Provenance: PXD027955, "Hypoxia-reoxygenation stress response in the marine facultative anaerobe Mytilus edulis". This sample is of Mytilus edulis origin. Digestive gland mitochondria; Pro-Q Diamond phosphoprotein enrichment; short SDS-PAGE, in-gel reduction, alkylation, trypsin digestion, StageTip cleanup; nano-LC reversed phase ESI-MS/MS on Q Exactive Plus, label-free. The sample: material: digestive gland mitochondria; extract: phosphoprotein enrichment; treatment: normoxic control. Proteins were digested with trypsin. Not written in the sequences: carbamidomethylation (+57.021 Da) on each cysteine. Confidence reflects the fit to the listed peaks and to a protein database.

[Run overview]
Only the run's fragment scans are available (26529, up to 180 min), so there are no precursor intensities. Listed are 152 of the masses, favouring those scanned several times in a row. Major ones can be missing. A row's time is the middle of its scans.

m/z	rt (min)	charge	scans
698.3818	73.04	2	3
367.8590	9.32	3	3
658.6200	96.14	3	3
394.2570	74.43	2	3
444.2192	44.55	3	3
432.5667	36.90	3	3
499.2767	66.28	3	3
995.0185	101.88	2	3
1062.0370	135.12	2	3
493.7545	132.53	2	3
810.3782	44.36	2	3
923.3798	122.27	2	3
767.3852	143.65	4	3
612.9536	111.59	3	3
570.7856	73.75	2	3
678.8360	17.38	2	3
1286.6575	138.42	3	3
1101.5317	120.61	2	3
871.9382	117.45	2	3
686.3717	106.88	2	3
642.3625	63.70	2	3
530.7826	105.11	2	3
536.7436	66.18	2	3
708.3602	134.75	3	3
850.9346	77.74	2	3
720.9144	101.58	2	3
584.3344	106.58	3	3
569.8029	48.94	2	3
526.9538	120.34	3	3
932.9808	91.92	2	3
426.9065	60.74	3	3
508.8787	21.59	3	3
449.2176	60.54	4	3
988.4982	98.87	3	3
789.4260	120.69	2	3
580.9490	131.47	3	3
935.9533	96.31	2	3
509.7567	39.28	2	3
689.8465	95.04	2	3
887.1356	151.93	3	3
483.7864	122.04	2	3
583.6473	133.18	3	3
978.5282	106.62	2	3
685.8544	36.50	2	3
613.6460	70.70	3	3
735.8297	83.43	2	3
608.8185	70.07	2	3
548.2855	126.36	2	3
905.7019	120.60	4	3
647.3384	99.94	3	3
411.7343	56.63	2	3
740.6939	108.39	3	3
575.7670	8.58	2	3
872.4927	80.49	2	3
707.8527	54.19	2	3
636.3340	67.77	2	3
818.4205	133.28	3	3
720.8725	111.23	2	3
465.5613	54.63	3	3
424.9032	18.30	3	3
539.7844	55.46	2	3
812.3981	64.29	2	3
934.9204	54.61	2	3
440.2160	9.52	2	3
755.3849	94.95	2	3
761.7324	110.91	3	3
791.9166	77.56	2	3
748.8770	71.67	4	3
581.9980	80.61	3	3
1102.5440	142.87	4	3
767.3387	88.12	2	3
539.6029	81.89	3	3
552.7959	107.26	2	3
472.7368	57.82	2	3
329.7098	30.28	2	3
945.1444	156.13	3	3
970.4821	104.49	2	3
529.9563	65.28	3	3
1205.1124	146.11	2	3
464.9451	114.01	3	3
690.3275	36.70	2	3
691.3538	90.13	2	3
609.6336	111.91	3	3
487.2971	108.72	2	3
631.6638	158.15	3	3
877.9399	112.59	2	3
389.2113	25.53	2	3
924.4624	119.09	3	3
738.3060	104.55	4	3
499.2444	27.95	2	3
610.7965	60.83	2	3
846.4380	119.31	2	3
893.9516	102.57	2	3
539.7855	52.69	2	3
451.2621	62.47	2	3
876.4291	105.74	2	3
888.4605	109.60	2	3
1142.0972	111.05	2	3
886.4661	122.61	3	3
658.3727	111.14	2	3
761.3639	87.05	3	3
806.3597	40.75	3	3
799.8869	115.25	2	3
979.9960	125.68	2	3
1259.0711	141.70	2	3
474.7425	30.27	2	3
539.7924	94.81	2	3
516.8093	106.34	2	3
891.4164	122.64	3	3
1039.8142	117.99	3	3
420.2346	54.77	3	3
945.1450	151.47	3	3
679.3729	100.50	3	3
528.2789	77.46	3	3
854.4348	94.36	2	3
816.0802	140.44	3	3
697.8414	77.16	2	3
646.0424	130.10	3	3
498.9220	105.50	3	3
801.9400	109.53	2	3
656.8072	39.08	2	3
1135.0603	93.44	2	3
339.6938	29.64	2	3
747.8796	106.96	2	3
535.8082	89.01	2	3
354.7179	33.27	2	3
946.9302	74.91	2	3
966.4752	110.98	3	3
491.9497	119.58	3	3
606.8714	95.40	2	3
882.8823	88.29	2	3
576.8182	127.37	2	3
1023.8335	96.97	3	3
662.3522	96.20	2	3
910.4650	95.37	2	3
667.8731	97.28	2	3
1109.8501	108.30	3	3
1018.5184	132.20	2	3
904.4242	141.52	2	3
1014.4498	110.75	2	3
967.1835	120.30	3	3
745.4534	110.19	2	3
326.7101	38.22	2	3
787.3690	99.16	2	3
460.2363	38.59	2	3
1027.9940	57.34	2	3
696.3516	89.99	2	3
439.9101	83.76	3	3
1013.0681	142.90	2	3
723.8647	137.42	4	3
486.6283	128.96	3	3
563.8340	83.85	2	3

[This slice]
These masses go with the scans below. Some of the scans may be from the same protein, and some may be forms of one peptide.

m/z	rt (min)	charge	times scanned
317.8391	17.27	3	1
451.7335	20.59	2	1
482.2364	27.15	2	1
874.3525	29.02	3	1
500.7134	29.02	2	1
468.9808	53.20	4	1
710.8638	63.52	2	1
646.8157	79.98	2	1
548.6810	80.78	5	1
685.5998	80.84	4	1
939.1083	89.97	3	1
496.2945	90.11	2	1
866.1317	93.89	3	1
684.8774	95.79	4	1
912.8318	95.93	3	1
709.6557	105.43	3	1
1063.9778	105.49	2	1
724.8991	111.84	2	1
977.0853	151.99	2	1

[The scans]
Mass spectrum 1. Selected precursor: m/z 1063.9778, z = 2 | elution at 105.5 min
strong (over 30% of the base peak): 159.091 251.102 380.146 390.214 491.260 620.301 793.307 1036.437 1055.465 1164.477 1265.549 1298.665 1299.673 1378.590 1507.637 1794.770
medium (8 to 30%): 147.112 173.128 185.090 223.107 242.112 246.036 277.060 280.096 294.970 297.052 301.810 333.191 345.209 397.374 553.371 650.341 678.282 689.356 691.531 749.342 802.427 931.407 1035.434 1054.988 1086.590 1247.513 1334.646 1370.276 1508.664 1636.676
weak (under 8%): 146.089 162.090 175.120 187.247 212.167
Fragment annotation: 147.112 = y1; 159.091 = imm W; 333.191 = y2; 390.214 = y3; 491.260 = y4; 620.301 = y5; 678.282 = b5; 749.342 = y6; 793.307 = b6; 1035.434 = b8; 1055.465 = parent-17^2; 1164.477 = b9; 1247.513 = b10-18; 1334.646 = y11; 1378.590 = b11; 1507.637 = b12; 1636.676 = b13; 1794.770 = b15
Hits:
1. YNREDDLEETLEETGWK, secure
Source protein: Transmembrane 9 superfamily member (MEDL_4754, A0A8S3Q2D0)

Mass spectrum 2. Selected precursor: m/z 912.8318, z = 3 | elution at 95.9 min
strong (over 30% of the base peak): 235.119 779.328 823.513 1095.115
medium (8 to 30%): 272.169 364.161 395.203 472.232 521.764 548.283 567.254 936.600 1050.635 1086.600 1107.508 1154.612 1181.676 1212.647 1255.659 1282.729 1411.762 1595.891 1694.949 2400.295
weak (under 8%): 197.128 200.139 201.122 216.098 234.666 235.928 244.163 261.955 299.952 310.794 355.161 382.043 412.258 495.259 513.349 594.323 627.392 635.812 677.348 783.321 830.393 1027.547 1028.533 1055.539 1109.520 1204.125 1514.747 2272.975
Fragment annotation: 197.128 = internal-PV; 200.139 = y3-17^2; 201.122 = b4-18^2; 235.119 = internal-PH; 364.161 = internal-PHE; 412.258 = y7^2; 472.232 = b9^2; 513.349 = y4; 521.764 = b10^2; 548.283 = b5; 594.323 = internal-PPNSVV; 627.392 = y5; 823.513 = y7; 936.600 = y8; 1050.635 = y9; 1055.539 = b20^2; 1086.600 = y20-17^2; 1095.115 = y20^2; 1181.676 = y10; 1212.647 = b12; 1282.729 = y11; 1411.762 = y12; 1595.891 = y14; 1694.949 = y15
Hits:
1. LAPHEPPNSVVALETMNLPVNPIKR, secure
Source protein: NDUFB6 (MEDL_17043, A0A8S3R5L2)

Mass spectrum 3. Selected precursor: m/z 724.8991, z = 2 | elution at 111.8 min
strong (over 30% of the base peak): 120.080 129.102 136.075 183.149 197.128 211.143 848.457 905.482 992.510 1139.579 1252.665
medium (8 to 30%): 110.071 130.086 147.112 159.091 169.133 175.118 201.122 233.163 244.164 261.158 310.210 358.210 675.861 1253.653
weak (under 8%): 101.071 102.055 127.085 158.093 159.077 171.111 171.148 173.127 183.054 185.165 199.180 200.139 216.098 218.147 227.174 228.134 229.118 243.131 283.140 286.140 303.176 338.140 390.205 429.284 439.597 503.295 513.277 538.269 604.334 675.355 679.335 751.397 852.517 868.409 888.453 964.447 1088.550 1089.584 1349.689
Fragment annotation: 101.071 = imm Q; 120.080 = imm F; 158.093 = y1-17; 169.133 = a2; 173.127 = internal-LS-28; 175.118 = y1; 183.149 = internal-PL-28; 197.128 = b2; 201.122 = internal-LS; 211.143 = internal-PL; 216.098 = internal-SQ; 233.163 = internal-LF-28; 261.158 = internal-LF; 303.176 = y2; 310.210 = b3; 358.210 = internal-PLF; 390.205 = y3; 503.295 = y4; 604.334 = y5; 675.355 = y12^2; 751.397 = y6; 848.457 = y7; 888.453 = y8-17; 905.482 = y8; 992.510 = y9; 1139.579 = y10; 1252.665 = y11
Hits:
1. VPLFSGPFTLSQR, secure
Source protein: DOCK1 (MEDL_5182, A0A8S3Q4U3)

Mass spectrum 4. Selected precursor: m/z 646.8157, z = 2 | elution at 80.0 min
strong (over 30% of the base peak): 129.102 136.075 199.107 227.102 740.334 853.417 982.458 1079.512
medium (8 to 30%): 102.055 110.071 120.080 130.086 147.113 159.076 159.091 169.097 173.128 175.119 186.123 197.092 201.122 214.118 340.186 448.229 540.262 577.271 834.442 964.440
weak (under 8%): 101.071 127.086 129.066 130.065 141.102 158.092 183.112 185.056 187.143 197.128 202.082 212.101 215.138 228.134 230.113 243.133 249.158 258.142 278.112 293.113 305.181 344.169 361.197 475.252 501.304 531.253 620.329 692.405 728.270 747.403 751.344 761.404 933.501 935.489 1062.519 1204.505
Fragment annotation: 102.055 = imm E; 136.075 = imm Y; 158.092 = y1-17; 159.091 = imm W; 175.119 = y1; 186.123 = a2; 197.092 = b2-17; 199.107 = internal-PE-28; 212.101 = internal-NP; 214.118 = b2; 215.138 = internal-EL-28; 227.102 = internal-PE; 243.133 = internal-EL; 293.113 = internal-YE; 340.186 = internal-PEL; 344.169 = y2-17; 361.197 = y2; 448.229 = y3; 531.253 = y8-18^2; 540.262 = y8^2; 577.271 = y4; 740.334 = y5; 853.417 = y6; 982.458 = y7; 1079.512 = y8
Hits:
1. VNPELYESWR, secure
Source protein: ABCC9 (MEDL_63828, A0A8S3VBW3)

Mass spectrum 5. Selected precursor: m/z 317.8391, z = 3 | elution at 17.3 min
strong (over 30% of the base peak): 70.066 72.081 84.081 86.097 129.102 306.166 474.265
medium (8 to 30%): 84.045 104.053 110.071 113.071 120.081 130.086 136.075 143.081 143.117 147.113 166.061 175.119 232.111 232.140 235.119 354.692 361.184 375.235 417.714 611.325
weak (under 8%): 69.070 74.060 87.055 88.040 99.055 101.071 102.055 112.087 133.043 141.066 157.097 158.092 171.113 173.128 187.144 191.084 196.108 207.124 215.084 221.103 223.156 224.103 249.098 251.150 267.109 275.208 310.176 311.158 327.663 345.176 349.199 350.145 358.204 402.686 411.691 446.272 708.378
Fragment annotation: 70.066 = imm P; 72.081 = imm V; 84.045 = imm E-18; 86.097 = imm L/I; 102.055 = imm E; 110.071 = imm H; 112.087 = imm R-17; 129.102 = a2; 157.097 = b2; 158.092 = y1-17; 175.119 = y1; 207.124 = internal-PH-28; 223.156 = internal-HL-28; 232.140 = y2; 235.119 = internal-PH; 251.150 = internal-HL; 306.166 = y5^2; 354.692 = y6^2; 361.184 = y3; 417.714 = y8-18^2; 474.265 = y4; 611.325 = y5; 708.378 = y6
Hits:
1. VGSPHLEGR, secure
Source protein: ABCC9 (MEDL_63828, A0A8S3VBW3)

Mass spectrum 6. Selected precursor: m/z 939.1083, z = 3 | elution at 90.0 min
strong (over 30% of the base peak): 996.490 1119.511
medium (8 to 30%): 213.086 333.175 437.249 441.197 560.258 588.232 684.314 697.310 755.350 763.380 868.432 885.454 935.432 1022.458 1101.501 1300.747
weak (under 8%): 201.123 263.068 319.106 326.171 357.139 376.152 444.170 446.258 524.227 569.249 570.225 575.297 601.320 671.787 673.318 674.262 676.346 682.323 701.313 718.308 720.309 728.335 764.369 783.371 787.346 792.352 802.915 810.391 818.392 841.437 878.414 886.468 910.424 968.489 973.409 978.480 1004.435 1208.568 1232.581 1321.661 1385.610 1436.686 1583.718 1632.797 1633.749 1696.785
Fragment annotation: 213.086 = internal-PD; 263.068 = internal-DM(ox); 319.106 = internal-SCA; 326.171 = internal-PDL; 333.175 = y3; 357.139 = internal-PSGD; 376.152 = internal-LDM(ox); 437.249 = b4; 441.197 = internal-PDLD; 444.170 = internal-PSGDS; 446.258 = y4; 560.258 = y11^2; 575.297 = y5; 588.232 = internal-PDLDM(ox); 676.346 = y6; 684.314 = b6; 701.313 = internal-PDLDM(ox)L; 755.350 = b7; 763.380 = y7; 783.371 = b14-18^2; 792.352 = b14^2; 868.432 = b8; 878.414 = y8; 910.424 = y17^2; 935.432 = y9; 968.489 = a9; 978.480 = b9-18; 996.490 = b9; 1004.435 = y10-18; 1022.458 = y10; 1101.501 = y11-18; 1119.511 = y11; 1208.568 = b11; 1232.581 = y12; 1321.661 = b12; 1436.686 = b13; 1583.718 = b14; 1632.797 = b15-64; 1696.785 = b15
Hits:
1. SVIHSCALQPDLDM(ox)LPSGDSTEIGEK, secure
Source protein: ABCC9 (MEDL_63828, A0A8S3VBW3)

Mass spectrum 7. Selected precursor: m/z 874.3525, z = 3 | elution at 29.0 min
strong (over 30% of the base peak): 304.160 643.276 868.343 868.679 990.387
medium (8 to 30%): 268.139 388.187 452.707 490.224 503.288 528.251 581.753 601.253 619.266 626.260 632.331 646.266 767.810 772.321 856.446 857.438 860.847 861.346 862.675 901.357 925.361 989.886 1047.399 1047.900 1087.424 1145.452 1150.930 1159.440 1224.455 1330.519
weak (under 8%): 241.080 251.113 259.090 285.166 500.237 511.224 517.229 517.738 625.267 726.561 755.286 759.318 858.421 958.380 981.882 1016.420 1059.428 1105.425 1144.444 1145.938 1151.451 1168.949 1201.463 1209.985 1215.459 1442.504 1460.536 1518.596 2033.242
Fragment annotation: 241.080 = internal-EE-18; 259.090 = internal-EE; 268.139 = b2-17; 285.166 = b2; 304.160 = y2; 388.187 = y6^2; 452.707 = y7^2; 490.224 = y4; 511.224 = b4-17; 517.229 = y8^2; 528.251 = b4; 581.753 = y9^2; 601.253 = y5-18; 619.266 = y5; 625.267 = b5-18; 643.276 = b5; 646.266 = y10^2; 755.286 = b6-17; 767.810 = y13^2; 772.321 = b6; 860.847 = y15^2; 861.346 = y15^2 13C; 868.343 = parent-18^3; 868.679 = parent-17^3; 901.357 = b7; 925.361 = y16^2; 958.380 = b8; 989.886 = y17^2; 990.387 = y17^2 13C; 1016.420 = y8-17; 1047.399 = y18^2; 1047.900 = y18^2 13C; 1059.428 = a9; 1087.424 = b9; 1144.444 = b10; 1145.452 = y9-17; 1150.930 = b20-17^2; 1159.440 = b20^2; 1168.949 = y20^2; 1201.463 = b11; 1215.459 = b21-17^2; 1330.519 = b12
Hits:
1. QRQDDEEGEGGEEEEEREGEER, secure
Source protein: YBX1 (MEDL_41175, A0A8S3TBN4)

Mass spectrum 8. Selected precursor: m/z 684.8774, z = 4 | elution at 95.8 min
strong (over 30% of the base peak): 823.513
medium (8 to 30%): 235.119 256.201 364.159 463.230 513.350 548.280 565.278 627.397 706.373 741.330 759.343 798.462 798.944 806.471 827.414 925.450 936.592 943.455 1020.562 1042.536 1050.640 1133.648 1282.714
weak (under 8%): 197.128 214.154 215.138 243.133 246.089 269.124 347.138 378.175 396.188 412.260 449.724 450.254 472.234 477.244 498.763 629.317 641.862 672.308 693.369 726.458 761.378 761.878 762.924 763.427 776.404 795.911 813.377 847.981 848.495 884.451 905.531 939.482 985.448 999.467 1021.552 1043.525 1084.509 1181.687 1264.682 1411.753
The same neutral mass as scan 2, at another charge and at about the same time. Shared peaks include scan 2's y5, y7, y7^2, y8, y9, y10, y11 and y12.
Fragment annotation: 197.128 = internal-PV; 215.138 = internal-LE-28; 235.119 = internal-PH; 243.133 = internal-LE; 246.089 = internal-MN; 347.138 = internal-TMN; 364.159 = internal-PHE; 396.188 = internal-PPNS; 412.260 = y7^2; 463.230 = b9-18^2; 472.234 = b9^2; 513.350 = y4; 548.280 = b5; 627.397 = y5; 641.862 = y11^2; 672.308 = internal-PHEPPN; 726.458 = y6; 762.924 = y13^2; 763.427 = y13^2 13C; 798.462 = y14^2; 823.513 = y7; 847.981 = y15^2; 925.450 = b9-18; 936.592 = y8; 943.455 = b9; 1042.536 = b10; 1050.640 = y9; 1181.687 = y10; 1282.714 = y11; 1411.753 = y12
Hits:
1. LAPHEPPNSVVALETMNLPVNPIKR, secure
Source protein: NDUFB6 (MEDL_17043, A0A8S3R5L2)

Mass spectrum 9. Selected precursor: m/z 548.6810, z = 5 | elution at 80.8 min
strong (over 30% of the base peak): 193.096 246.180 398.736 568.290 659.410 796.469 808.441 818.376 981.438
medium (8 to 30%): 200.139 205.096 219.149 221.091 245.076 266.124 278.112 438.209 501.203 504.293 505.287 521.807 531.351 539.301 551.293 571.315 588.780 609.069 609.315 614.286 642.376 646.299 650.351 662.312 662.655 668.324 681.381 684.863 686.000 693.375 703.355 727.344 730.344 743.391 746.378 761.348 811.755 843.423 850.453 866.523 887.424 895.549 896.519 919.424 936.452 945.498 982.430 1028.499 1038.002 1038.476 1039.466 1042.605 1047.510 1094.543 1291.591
Fragment annotation: 246.180 = y2; 278.112 = internal-GYG; 398.736 = y7^2; 438.209 = internal-HQTA; 501.203 = internal-NRDD; 505.287 = y13^3; 521.807 = y9^2; 531.351 = y5; 642.376 = y6-17; 659.410 = y6; 684.863 = y12-17^2; 693.375 = y12^2; 743.391 = y19^3; 796.469 = y7; 895.549 = y8; 1042.605 = y9
Hits:
1. SGYGFINRDDTKEDVFVHQTAIVK, probable
Source protein: YBX1 (MEDL_41175, A0A8S3TBN4)

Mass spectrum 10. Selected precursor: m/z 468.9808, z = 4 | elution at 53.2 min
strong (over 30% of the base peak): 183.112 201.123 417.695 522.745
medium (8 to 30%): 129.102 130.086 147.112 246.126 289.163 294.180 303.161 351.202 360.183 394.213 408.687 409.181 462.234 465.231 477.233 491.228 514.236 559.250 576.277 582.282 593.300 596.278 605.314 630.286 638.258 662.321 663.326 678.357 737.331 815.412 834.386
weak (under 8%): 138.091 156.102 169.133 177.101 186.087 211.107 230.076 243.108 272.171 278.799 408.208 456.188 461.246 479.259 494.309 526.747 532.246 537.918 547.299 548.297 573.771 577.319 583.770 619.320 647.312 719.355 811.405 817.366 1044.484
Fragment annotation: 129.102 = y1-18; 130.086 = y1-17; 147.112 = y1; 201.123 = a2; 211.107 = b2-18; 294.180 = y2; 351.202 = y3; 408.208 = b7-18^2; 461.246 = y4-18; 462.234 = y4-17; 465.231 = b8-18^2; 479.259 = y4; 522.745 = b9-18^2; 593.300 = y5; 596.278 = b10-18^2; 605.314 = internal-PVRDH; 647.312 = y6-17; 678.357 = b6-18; 719.355 = internal-PVRDHN; 811.405 = y7; 815.412 = b7-18; 1044.484 = b9-18
Hits:
1. EVPVRDHNDFANQGFK, probable
Source protein: NDUFB6 (MEDL_17043, A0A8S3R5L2)

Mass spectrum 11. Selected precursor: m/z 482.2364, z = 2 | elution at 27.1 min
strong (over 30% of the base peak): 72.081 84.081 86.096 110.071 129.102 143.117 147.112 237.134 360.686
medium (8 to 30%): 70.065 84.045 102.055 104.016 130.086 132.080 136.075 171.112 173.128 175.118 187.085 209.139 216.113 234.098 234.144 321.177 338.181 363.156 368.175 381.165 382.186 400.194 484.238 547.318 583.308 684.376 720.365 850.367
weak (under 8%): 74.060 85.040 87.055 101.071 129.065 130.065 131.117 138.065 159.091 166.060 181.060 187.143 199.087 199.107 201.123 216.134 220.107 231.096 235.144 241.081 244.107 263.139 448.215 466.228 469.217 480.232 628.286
Fragment annotation: 72.081 = imm V; 84.081 = imm K-17; 110.071 = imm H; 129.102 = y1-18; 130.086 = y1-17; 136.075 = imm Y; 147.112 = y1; 159.091 = imm W; 209.139 = internal-HV-28; 216.113 = a2; 216.134 = y2-18; 234.144 = y2; 235.144 = internal-VY-28; 237.134 = internal-HV; 244.107 = b2; 263.139 = internal-VY; 321.177 = y3; 360.686 = y6^2; 363.156 = b3-18; 381.165 = b3; 400.194 = internal-HVY; 466.228 = y4-18; 480.232 = b4; 484.238 = y4; 583.308 = y5; 720.365 = y6
Hits:
1. GWHVYSSK, secure
Source protein: NDUFB6 (MEDL_17043, A0A8S3R5L2)

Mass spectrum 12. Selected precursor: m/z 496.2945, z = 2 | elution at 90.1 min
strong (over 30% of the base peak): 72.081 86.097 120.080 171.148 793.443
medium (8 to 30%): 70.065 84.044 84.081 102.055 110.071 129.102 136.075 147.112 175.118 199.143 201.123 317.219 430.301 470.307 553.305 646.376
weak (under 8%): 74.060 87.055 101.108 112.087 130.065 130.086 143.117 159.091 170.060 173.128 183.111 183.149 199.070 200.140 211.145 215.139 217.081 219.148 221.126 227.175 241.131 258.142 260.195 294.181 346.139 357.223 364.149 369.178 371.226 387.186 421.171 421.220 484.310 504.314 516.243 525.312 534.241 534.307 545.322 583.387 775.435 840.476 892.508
Fragment annotation: 72.081 = imm V; 74.060 = imm T; 84.081 = imm K-17; 86.097 = imm L/I; 101.108 = imm K; 120.080 = imm F; 129.102 = y1-18; 130.086 = y1-17; 147.112 = y1; 171.148 = a2; 199.070 = internal-TD-18; 199.143 = b2; 217.081 = internal-TD; 260.195 = y2; 317.219 = y3; 346.139 = internal-FTD-18; 364.149 = internal-FTD; 387.186 = internal-TDLG; 430.301 = y4; 545.322 = y5; 646.376 = y6; 775.435 = y7-18; 793.443 = y7; 892.508 = y8
Hits:
1. VVFTDLGIK, secure
Source protein: DOCK1 (MEDL_5182, A0A8S3Q4U3)

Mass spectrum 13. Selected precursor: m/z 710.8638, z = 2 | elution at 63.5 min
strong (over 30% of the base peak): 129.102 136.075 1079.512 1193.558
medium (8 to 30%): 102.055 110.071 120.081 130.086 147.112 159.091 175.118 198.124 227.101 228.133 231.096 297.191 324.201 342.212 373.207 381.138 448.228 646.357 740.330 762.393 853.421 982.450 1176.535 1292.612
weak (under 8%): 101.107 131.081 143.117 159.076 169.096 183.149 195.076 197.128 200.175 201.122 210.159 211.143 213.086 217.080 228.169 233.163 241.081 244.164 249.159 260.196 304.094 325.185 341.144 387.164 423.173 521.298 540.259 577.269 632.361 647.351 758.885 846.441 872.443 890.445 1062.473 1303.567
Compared with scan 4, the neutral mass is about 128.10 Da heavier. Shared peaks include that scan's y1, y3, y4, y5, y6, y7, y8 and y8^2. Shifted by that mass: scan 4's b2 to 342.212 (b3 here).
Fragment annotation: 101.107 = a1; 102.055 = imm E; 136.075 = imm Y; 159.091 = imm W; 175.118 = y1; 200.175 = a2; 210.159 = b2-18; 211.143 = b2-17; 217.080 = internal-ES; 227.101 = internal-PE; 228.169 = b2; 324.201 = b3-18; 325.185 = b3-17; 341.144 = internal-NPE; 342.212 = b3; 448.228 = y3; 540.259 = y8^2; 577.269 = y4; 740.330 = y5; 853.421 = y6; 982.450 = y7; 1062.473 = y8-17; 1079.512 = y8; 1176.535 = y9-17; 1193.558 = y9; 1292.612 = y10
Hits:
1. KVNPELYESWR, secure
Source protein: ABCC9 (MEDL_63828, A0A8S3VBW3)

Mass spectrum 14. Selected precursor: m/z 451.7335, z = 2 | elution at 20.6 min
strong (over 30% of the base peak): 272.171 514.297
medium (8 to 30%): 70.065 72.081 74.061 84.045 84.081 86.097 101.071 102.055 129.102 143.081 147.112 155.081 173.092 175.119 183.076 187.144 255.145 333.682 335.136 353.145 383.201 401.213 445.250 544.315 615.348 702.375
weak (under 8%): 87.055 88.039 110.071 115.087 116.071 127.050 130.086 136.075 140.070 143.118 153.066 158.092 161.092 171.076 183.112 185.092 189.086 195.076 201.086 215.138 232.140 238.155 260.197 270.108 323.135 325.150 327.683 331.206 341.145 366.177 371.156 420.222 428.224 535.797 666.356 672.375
Fragment annotation: 70.065 = imm P; 74.061 = imm T; 84.045 = imm E-18; 86.097 = imm L/I; 102.055 = a1; 158.092 = y1-17; 161.092 = internal-ST-28; 171.076 = internal-ST-18; 173.092 = a2; 175.119 = y1; 183.076 = b2-18; 187.144 = internal-TI-28; 189.086 = internal-ST; 201.086 = b2; 215.138 = internal-TI; 255.145 = y2-17; 270.108 = b3-18; 272.171 = y2; 371.156 = b4-18; 383.201 = y3-18; 401.213 = y3; 514.297 = y4; 615.348 = y5; 702.375 = y6
Hits:
1. EASTIEPR, secure
Source protein: ABCC9 (MEDL_63828, A0A8S3VBW3)

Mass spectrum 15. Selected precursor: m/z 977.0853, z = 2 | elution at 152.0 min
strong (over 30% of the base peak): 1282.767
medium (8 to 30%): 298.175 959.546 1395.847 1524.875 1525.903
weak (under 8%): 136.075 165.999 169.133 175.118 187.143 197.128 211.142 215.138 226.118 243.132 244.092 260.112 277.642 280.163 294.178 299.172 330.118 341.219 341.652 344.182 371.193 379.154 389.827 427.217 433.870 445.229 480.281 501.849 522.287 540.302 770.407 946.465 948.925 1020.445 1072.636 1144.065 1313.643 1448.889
Fragment annotation: 175.118 = y1; 187.143 = a2; 197.128 = b2-18; 211.142 = internal-LP; 215.138 = b2; 243.132 = internal-LE; 298.175 = b3-18; 344.182 = internal-TLE; 371.193 = internal-IQE; 445.229 = internal-TTLE; 480.281 = y8^2; 540.302 = b5-18; 959.546 = y8; 1072.636 = y9; 1282.767 = y11; 1395.847 = y12; 1524.875 = y13
Hits:
1. ITTLELPLIQEITTVLR, probable
Source protein: DOCK1 (MEDL_5182, A0A8S3Q4U3)

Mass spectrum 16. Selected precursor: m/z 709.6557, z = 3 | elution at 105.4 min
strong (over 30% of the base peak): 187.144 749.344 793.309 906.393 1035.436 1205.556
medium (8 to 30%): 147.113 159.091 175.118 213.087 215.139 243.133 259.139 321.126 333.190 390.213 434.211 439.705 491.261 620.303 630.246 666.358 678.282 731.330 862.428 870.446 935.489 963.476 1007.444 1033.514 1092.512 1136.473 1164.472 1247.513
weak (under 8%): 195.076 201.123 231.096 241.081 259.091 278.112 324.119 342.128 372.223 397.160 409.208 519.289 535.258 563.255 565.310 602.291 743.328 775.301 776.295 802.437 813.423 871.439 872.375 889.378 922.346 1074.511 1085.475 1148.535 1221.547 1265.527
The same neutral mass as scan 1, at another charge and at about the same time. The peaks in common include that scan's b8, b9, y1, y2, y3, y4, y5 and y6.
Fragment annotation: 147.113 = y1; 159.091 = imm W; 187.144 = internal-TL-28; 213.087 = internal-ET-18; 215.139 = internal-TL; 231.096 = internal-ET; 241.081 = internal-EE-18; 243.133 = internal-LE; 259.091 = internal-EE; 278.112 = b2; 333.190 = y2; 390.213 = y3; 397.160 = b6^2; 434.211 = b3; 491.261 = y4; 535.258 = a4; 563.255 = b4; 602.291 = y5-18; 620.303 = y5; 678.282 = b5; 731.330 = y6-18; 749.344 = y6; 775.301 = b6-18; 793.309 = b6; 862.428 = y7; 906.393 = b7; 963.476 = y8; 1007.444 = a8; 1035.436 = b8; 1074.511 = y9-18; 1092.512 = y9; 1164.472 = b9; 1247.513 = b10-18; 1265.527 = b10
Hits:
1. YNREDDLEETLEETGWK, secure
Source protein: Transmembrane 9 superfamily member (MEDL_4754, A0A8S3Q2D0)

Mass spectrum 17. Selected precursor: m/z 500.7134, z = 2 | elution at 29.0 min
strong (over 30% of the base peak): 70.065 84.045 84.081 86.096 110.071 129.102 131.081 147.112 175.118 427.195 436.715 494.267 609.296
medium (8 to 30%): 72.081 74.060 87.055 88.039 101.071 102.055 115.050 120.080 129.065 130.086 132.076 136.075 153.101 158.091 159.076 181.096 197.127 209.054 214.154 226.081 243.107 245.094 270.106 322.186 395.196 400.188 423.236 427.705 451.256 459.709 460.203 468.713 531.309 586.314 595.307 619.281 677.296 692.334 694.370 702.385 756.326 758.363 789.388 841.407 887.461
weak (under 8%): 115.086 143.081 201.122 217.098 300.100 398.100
Fragment annotation: 70.065 = imm P; 74.060 = imm T; 88.039 = imm D; 120.080 = imm F; 158.091 = y1-17; 175.118 = y1; 181.096 = b2-64; 217.098 = a2; 245.094 = b2; 322.186 = y2; 395.196 = y7-64^2; 423.236 = y3; 427.195 = y7^2; 468.713 = parent-64^2; 494.267 = y4; 609.296 = y5; 692.334 = y6-64; 756.326 = y6; 789.388 = y7-64
Hits:
1. M(ox)PM(ox)DATFR, secure
Source protein: NDUFB6 (MEDL_17043, A0A8S3R5L2)

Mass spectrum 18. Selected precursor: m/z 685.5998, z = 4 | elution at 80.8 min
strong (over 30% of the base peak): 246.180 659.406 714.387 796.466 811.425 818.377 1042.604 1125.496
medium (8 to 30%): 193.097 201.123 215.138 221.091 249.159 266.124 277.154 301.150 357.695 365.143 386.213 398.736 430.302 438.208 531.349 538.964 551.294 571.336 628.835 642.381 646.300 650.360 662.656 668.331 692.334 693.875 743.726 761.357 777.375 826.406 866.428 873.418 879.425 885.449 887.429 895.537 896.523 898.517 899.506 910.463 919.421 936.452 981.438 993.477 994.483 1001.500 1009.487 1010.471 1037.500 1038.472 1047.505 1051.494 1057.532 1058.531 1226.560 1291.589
Same neutral mass as scan 9, at another charge and at about the same time. The peaks in common include that scan's y2, y5, y6, y7, y7^2, y8 and y9.
Fragment annotation: 246.180 = y2; 301.150 = internal-QTA; 365.143 = b4; 398.736 = y7^2; 430.302 = y4; 438.208 = internal-HQTA; 531.349 = y5; 538.964 = y14^3; 571.336 = y10^2; 642.381 = y6-17; 659.406 = y6; 796.466 = y7; 811.425 = y21^3; 895.537 = y8; 1010.471 = b9; 1042.604 = y9; 1125.496 = b10; 1226.560 = b11
Hits:
1. SGYGFINRDDTKEDVFVHQTAIVK, secure
Source protein: YBX1 (MEDL_41175, A0A8S3TBN4)

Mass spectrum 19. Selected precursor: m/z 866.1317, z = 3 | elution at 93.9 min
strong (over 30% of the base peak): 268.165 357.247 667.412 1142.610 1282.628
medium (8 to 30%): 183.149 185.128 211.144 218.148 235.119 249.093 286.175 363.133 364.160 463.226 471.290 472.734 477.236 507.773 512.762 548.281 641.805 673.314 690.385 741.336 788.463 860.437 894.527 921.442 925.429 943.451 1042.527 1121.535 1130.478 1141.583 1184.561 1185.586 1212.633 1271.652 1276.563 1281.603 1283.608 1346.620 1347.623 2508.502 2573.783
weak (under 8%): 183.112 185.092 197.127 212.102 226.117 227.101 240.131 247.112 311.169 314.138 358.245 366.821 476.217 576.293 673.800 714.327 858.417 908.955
Compared with scan 2, this peptide measures about 140.10 Da lighter. Recurring here: scan 2's b5 and b12. Shifted by that mass: that scan's y11 to 1142.610 (y10 here), y12 to 1271.652 (y11 here).
Fragment annotation: 185.128 = b2; 268.165 = internal-SVV-18; 286.175 = internal-SVV; 311.169 = internal-PVN; 357.247 = y3; 363.133 = internal-TM(ox)N; 364.160 = internal-PHE; 463.226 = b9-18^2; 471.290 = y4; 476.217 = internal-TM(ox)NL; 512.762 = b10-18^2; 548.281 = b5; 667.412 = y6; 860.437 = parent-17^3; 894.527 = y8; 908.955 = b17^2; 943.451 = b9; 1042.527 = b10; 1141.583 = b11; 1142.610 = y10; 1212.633 = b12; 1271.652 = y11
Hits:
1. LAPHEPPNSVVALETM(ox)NLPVNPIK, secure
Source protein: NDUFB6 (MEDL_17043, A0A8S3R5L2)

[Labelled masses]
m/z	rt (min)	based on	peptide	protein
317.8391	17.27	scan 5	VGSPHLEGR	ABCC9 (A0A8S3VBW3)
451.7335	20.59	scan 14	EASTIEPR	ABCC9 (A0A8S3VBW3)
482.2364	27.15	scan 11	GWHVYSSK	NDUFB6 (A0A8S3R5L2)
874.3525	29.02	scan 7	QRQDDEEGEGGEEEEEREGEER	YBX1 (A0A8S3TBN4)
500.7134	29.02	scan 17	M(ox)PM(ox)DATFR	NDUFB6 (A0A8S3R5L2)
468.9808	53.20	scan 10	EVPVRDHNDFANQGFK	NDUFB6 (A0A8S3R5L2)
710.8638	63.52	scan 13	KVNPELYESWR	ABCC9 (A0A8S3VBW3)
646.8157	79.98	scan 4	VNPELYESWR	ABCC9 (A0A8S3VBW3)
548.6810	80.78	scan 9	SGYGFINRDDTKEDVFVHQTAIVK	YBX1 (A0A8S3TBN4)
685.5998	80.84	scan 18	SGYGFINRDDTKEDVFVHQTAIVK	YBX1 (A0A8S3TBN4)
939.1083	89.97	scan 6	SVIHSCALQPDLDM(ox)LPSGDSTEIGEK	ABCC9 (A0A8S3VBW3)
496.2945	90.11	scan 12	VVFTDLGIK	DOCK1 (A0A8S3Q4U3)
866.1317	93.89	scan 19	LAPHEPPNSVVALETM(ox)NLPVNPIK	NDUFB6 (A0A8S3R5L2)
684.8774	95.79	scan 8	LAPHEPPNSVVALETMNLPVNPIKR	NDUFB6 (A0A8S3R5L2)
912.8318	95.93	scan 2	LAPHEPPNSVVALETMNLPVNPIKR	NDUFB6 (A0A8S3R5L2)
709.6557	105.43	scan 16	YNREDDLEETLEETGWK	Transmembrane 9 superfamily member (A0A8S3Q2D0)
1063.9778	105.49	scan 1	YNREDDLEETLEETGWK	Transmembrane 9 superfamily member (A0A8S3Q2D0)
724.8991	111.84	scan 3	VPLFSGPFTLSQR	DOCK1 (A0A8S3Q4U3)
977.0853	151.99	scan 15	ITTLELPLIQEITTVLR	DOCK1 (A0A8S3Q4U3)

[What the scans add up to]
- Scans 2, 8, 10, 11, 17 and 19: 5 peptides of NDUFB6 (MEDL_17043, A0A8S3R5L2). These scans cover residues 71-95, 99-106, 153-160 and 168-183 of its 201 residues.
- Scans 3, 12 and 15: 3 peptides of DOCK1 (MEDL_5182, A0A8S3Q4U3). These scans cover residues 115-131, 294-302 and 603-615 of its 675 residues.
- Scans 4, 5, 6, 13 and 14: 5 peptides of ABCC9 (MEDL_63828, A0A8S3VBW3). These scans cover residues 791-816, 909-919, 924-931 and 945-953 of its 1622 residues.
- Scans 7, 9 and 18: 2 peptides of YBX1 (MEDL_41175, A0A8S3TBN4). These scans cover residues 34-57 and 130-151 of its 284 residues.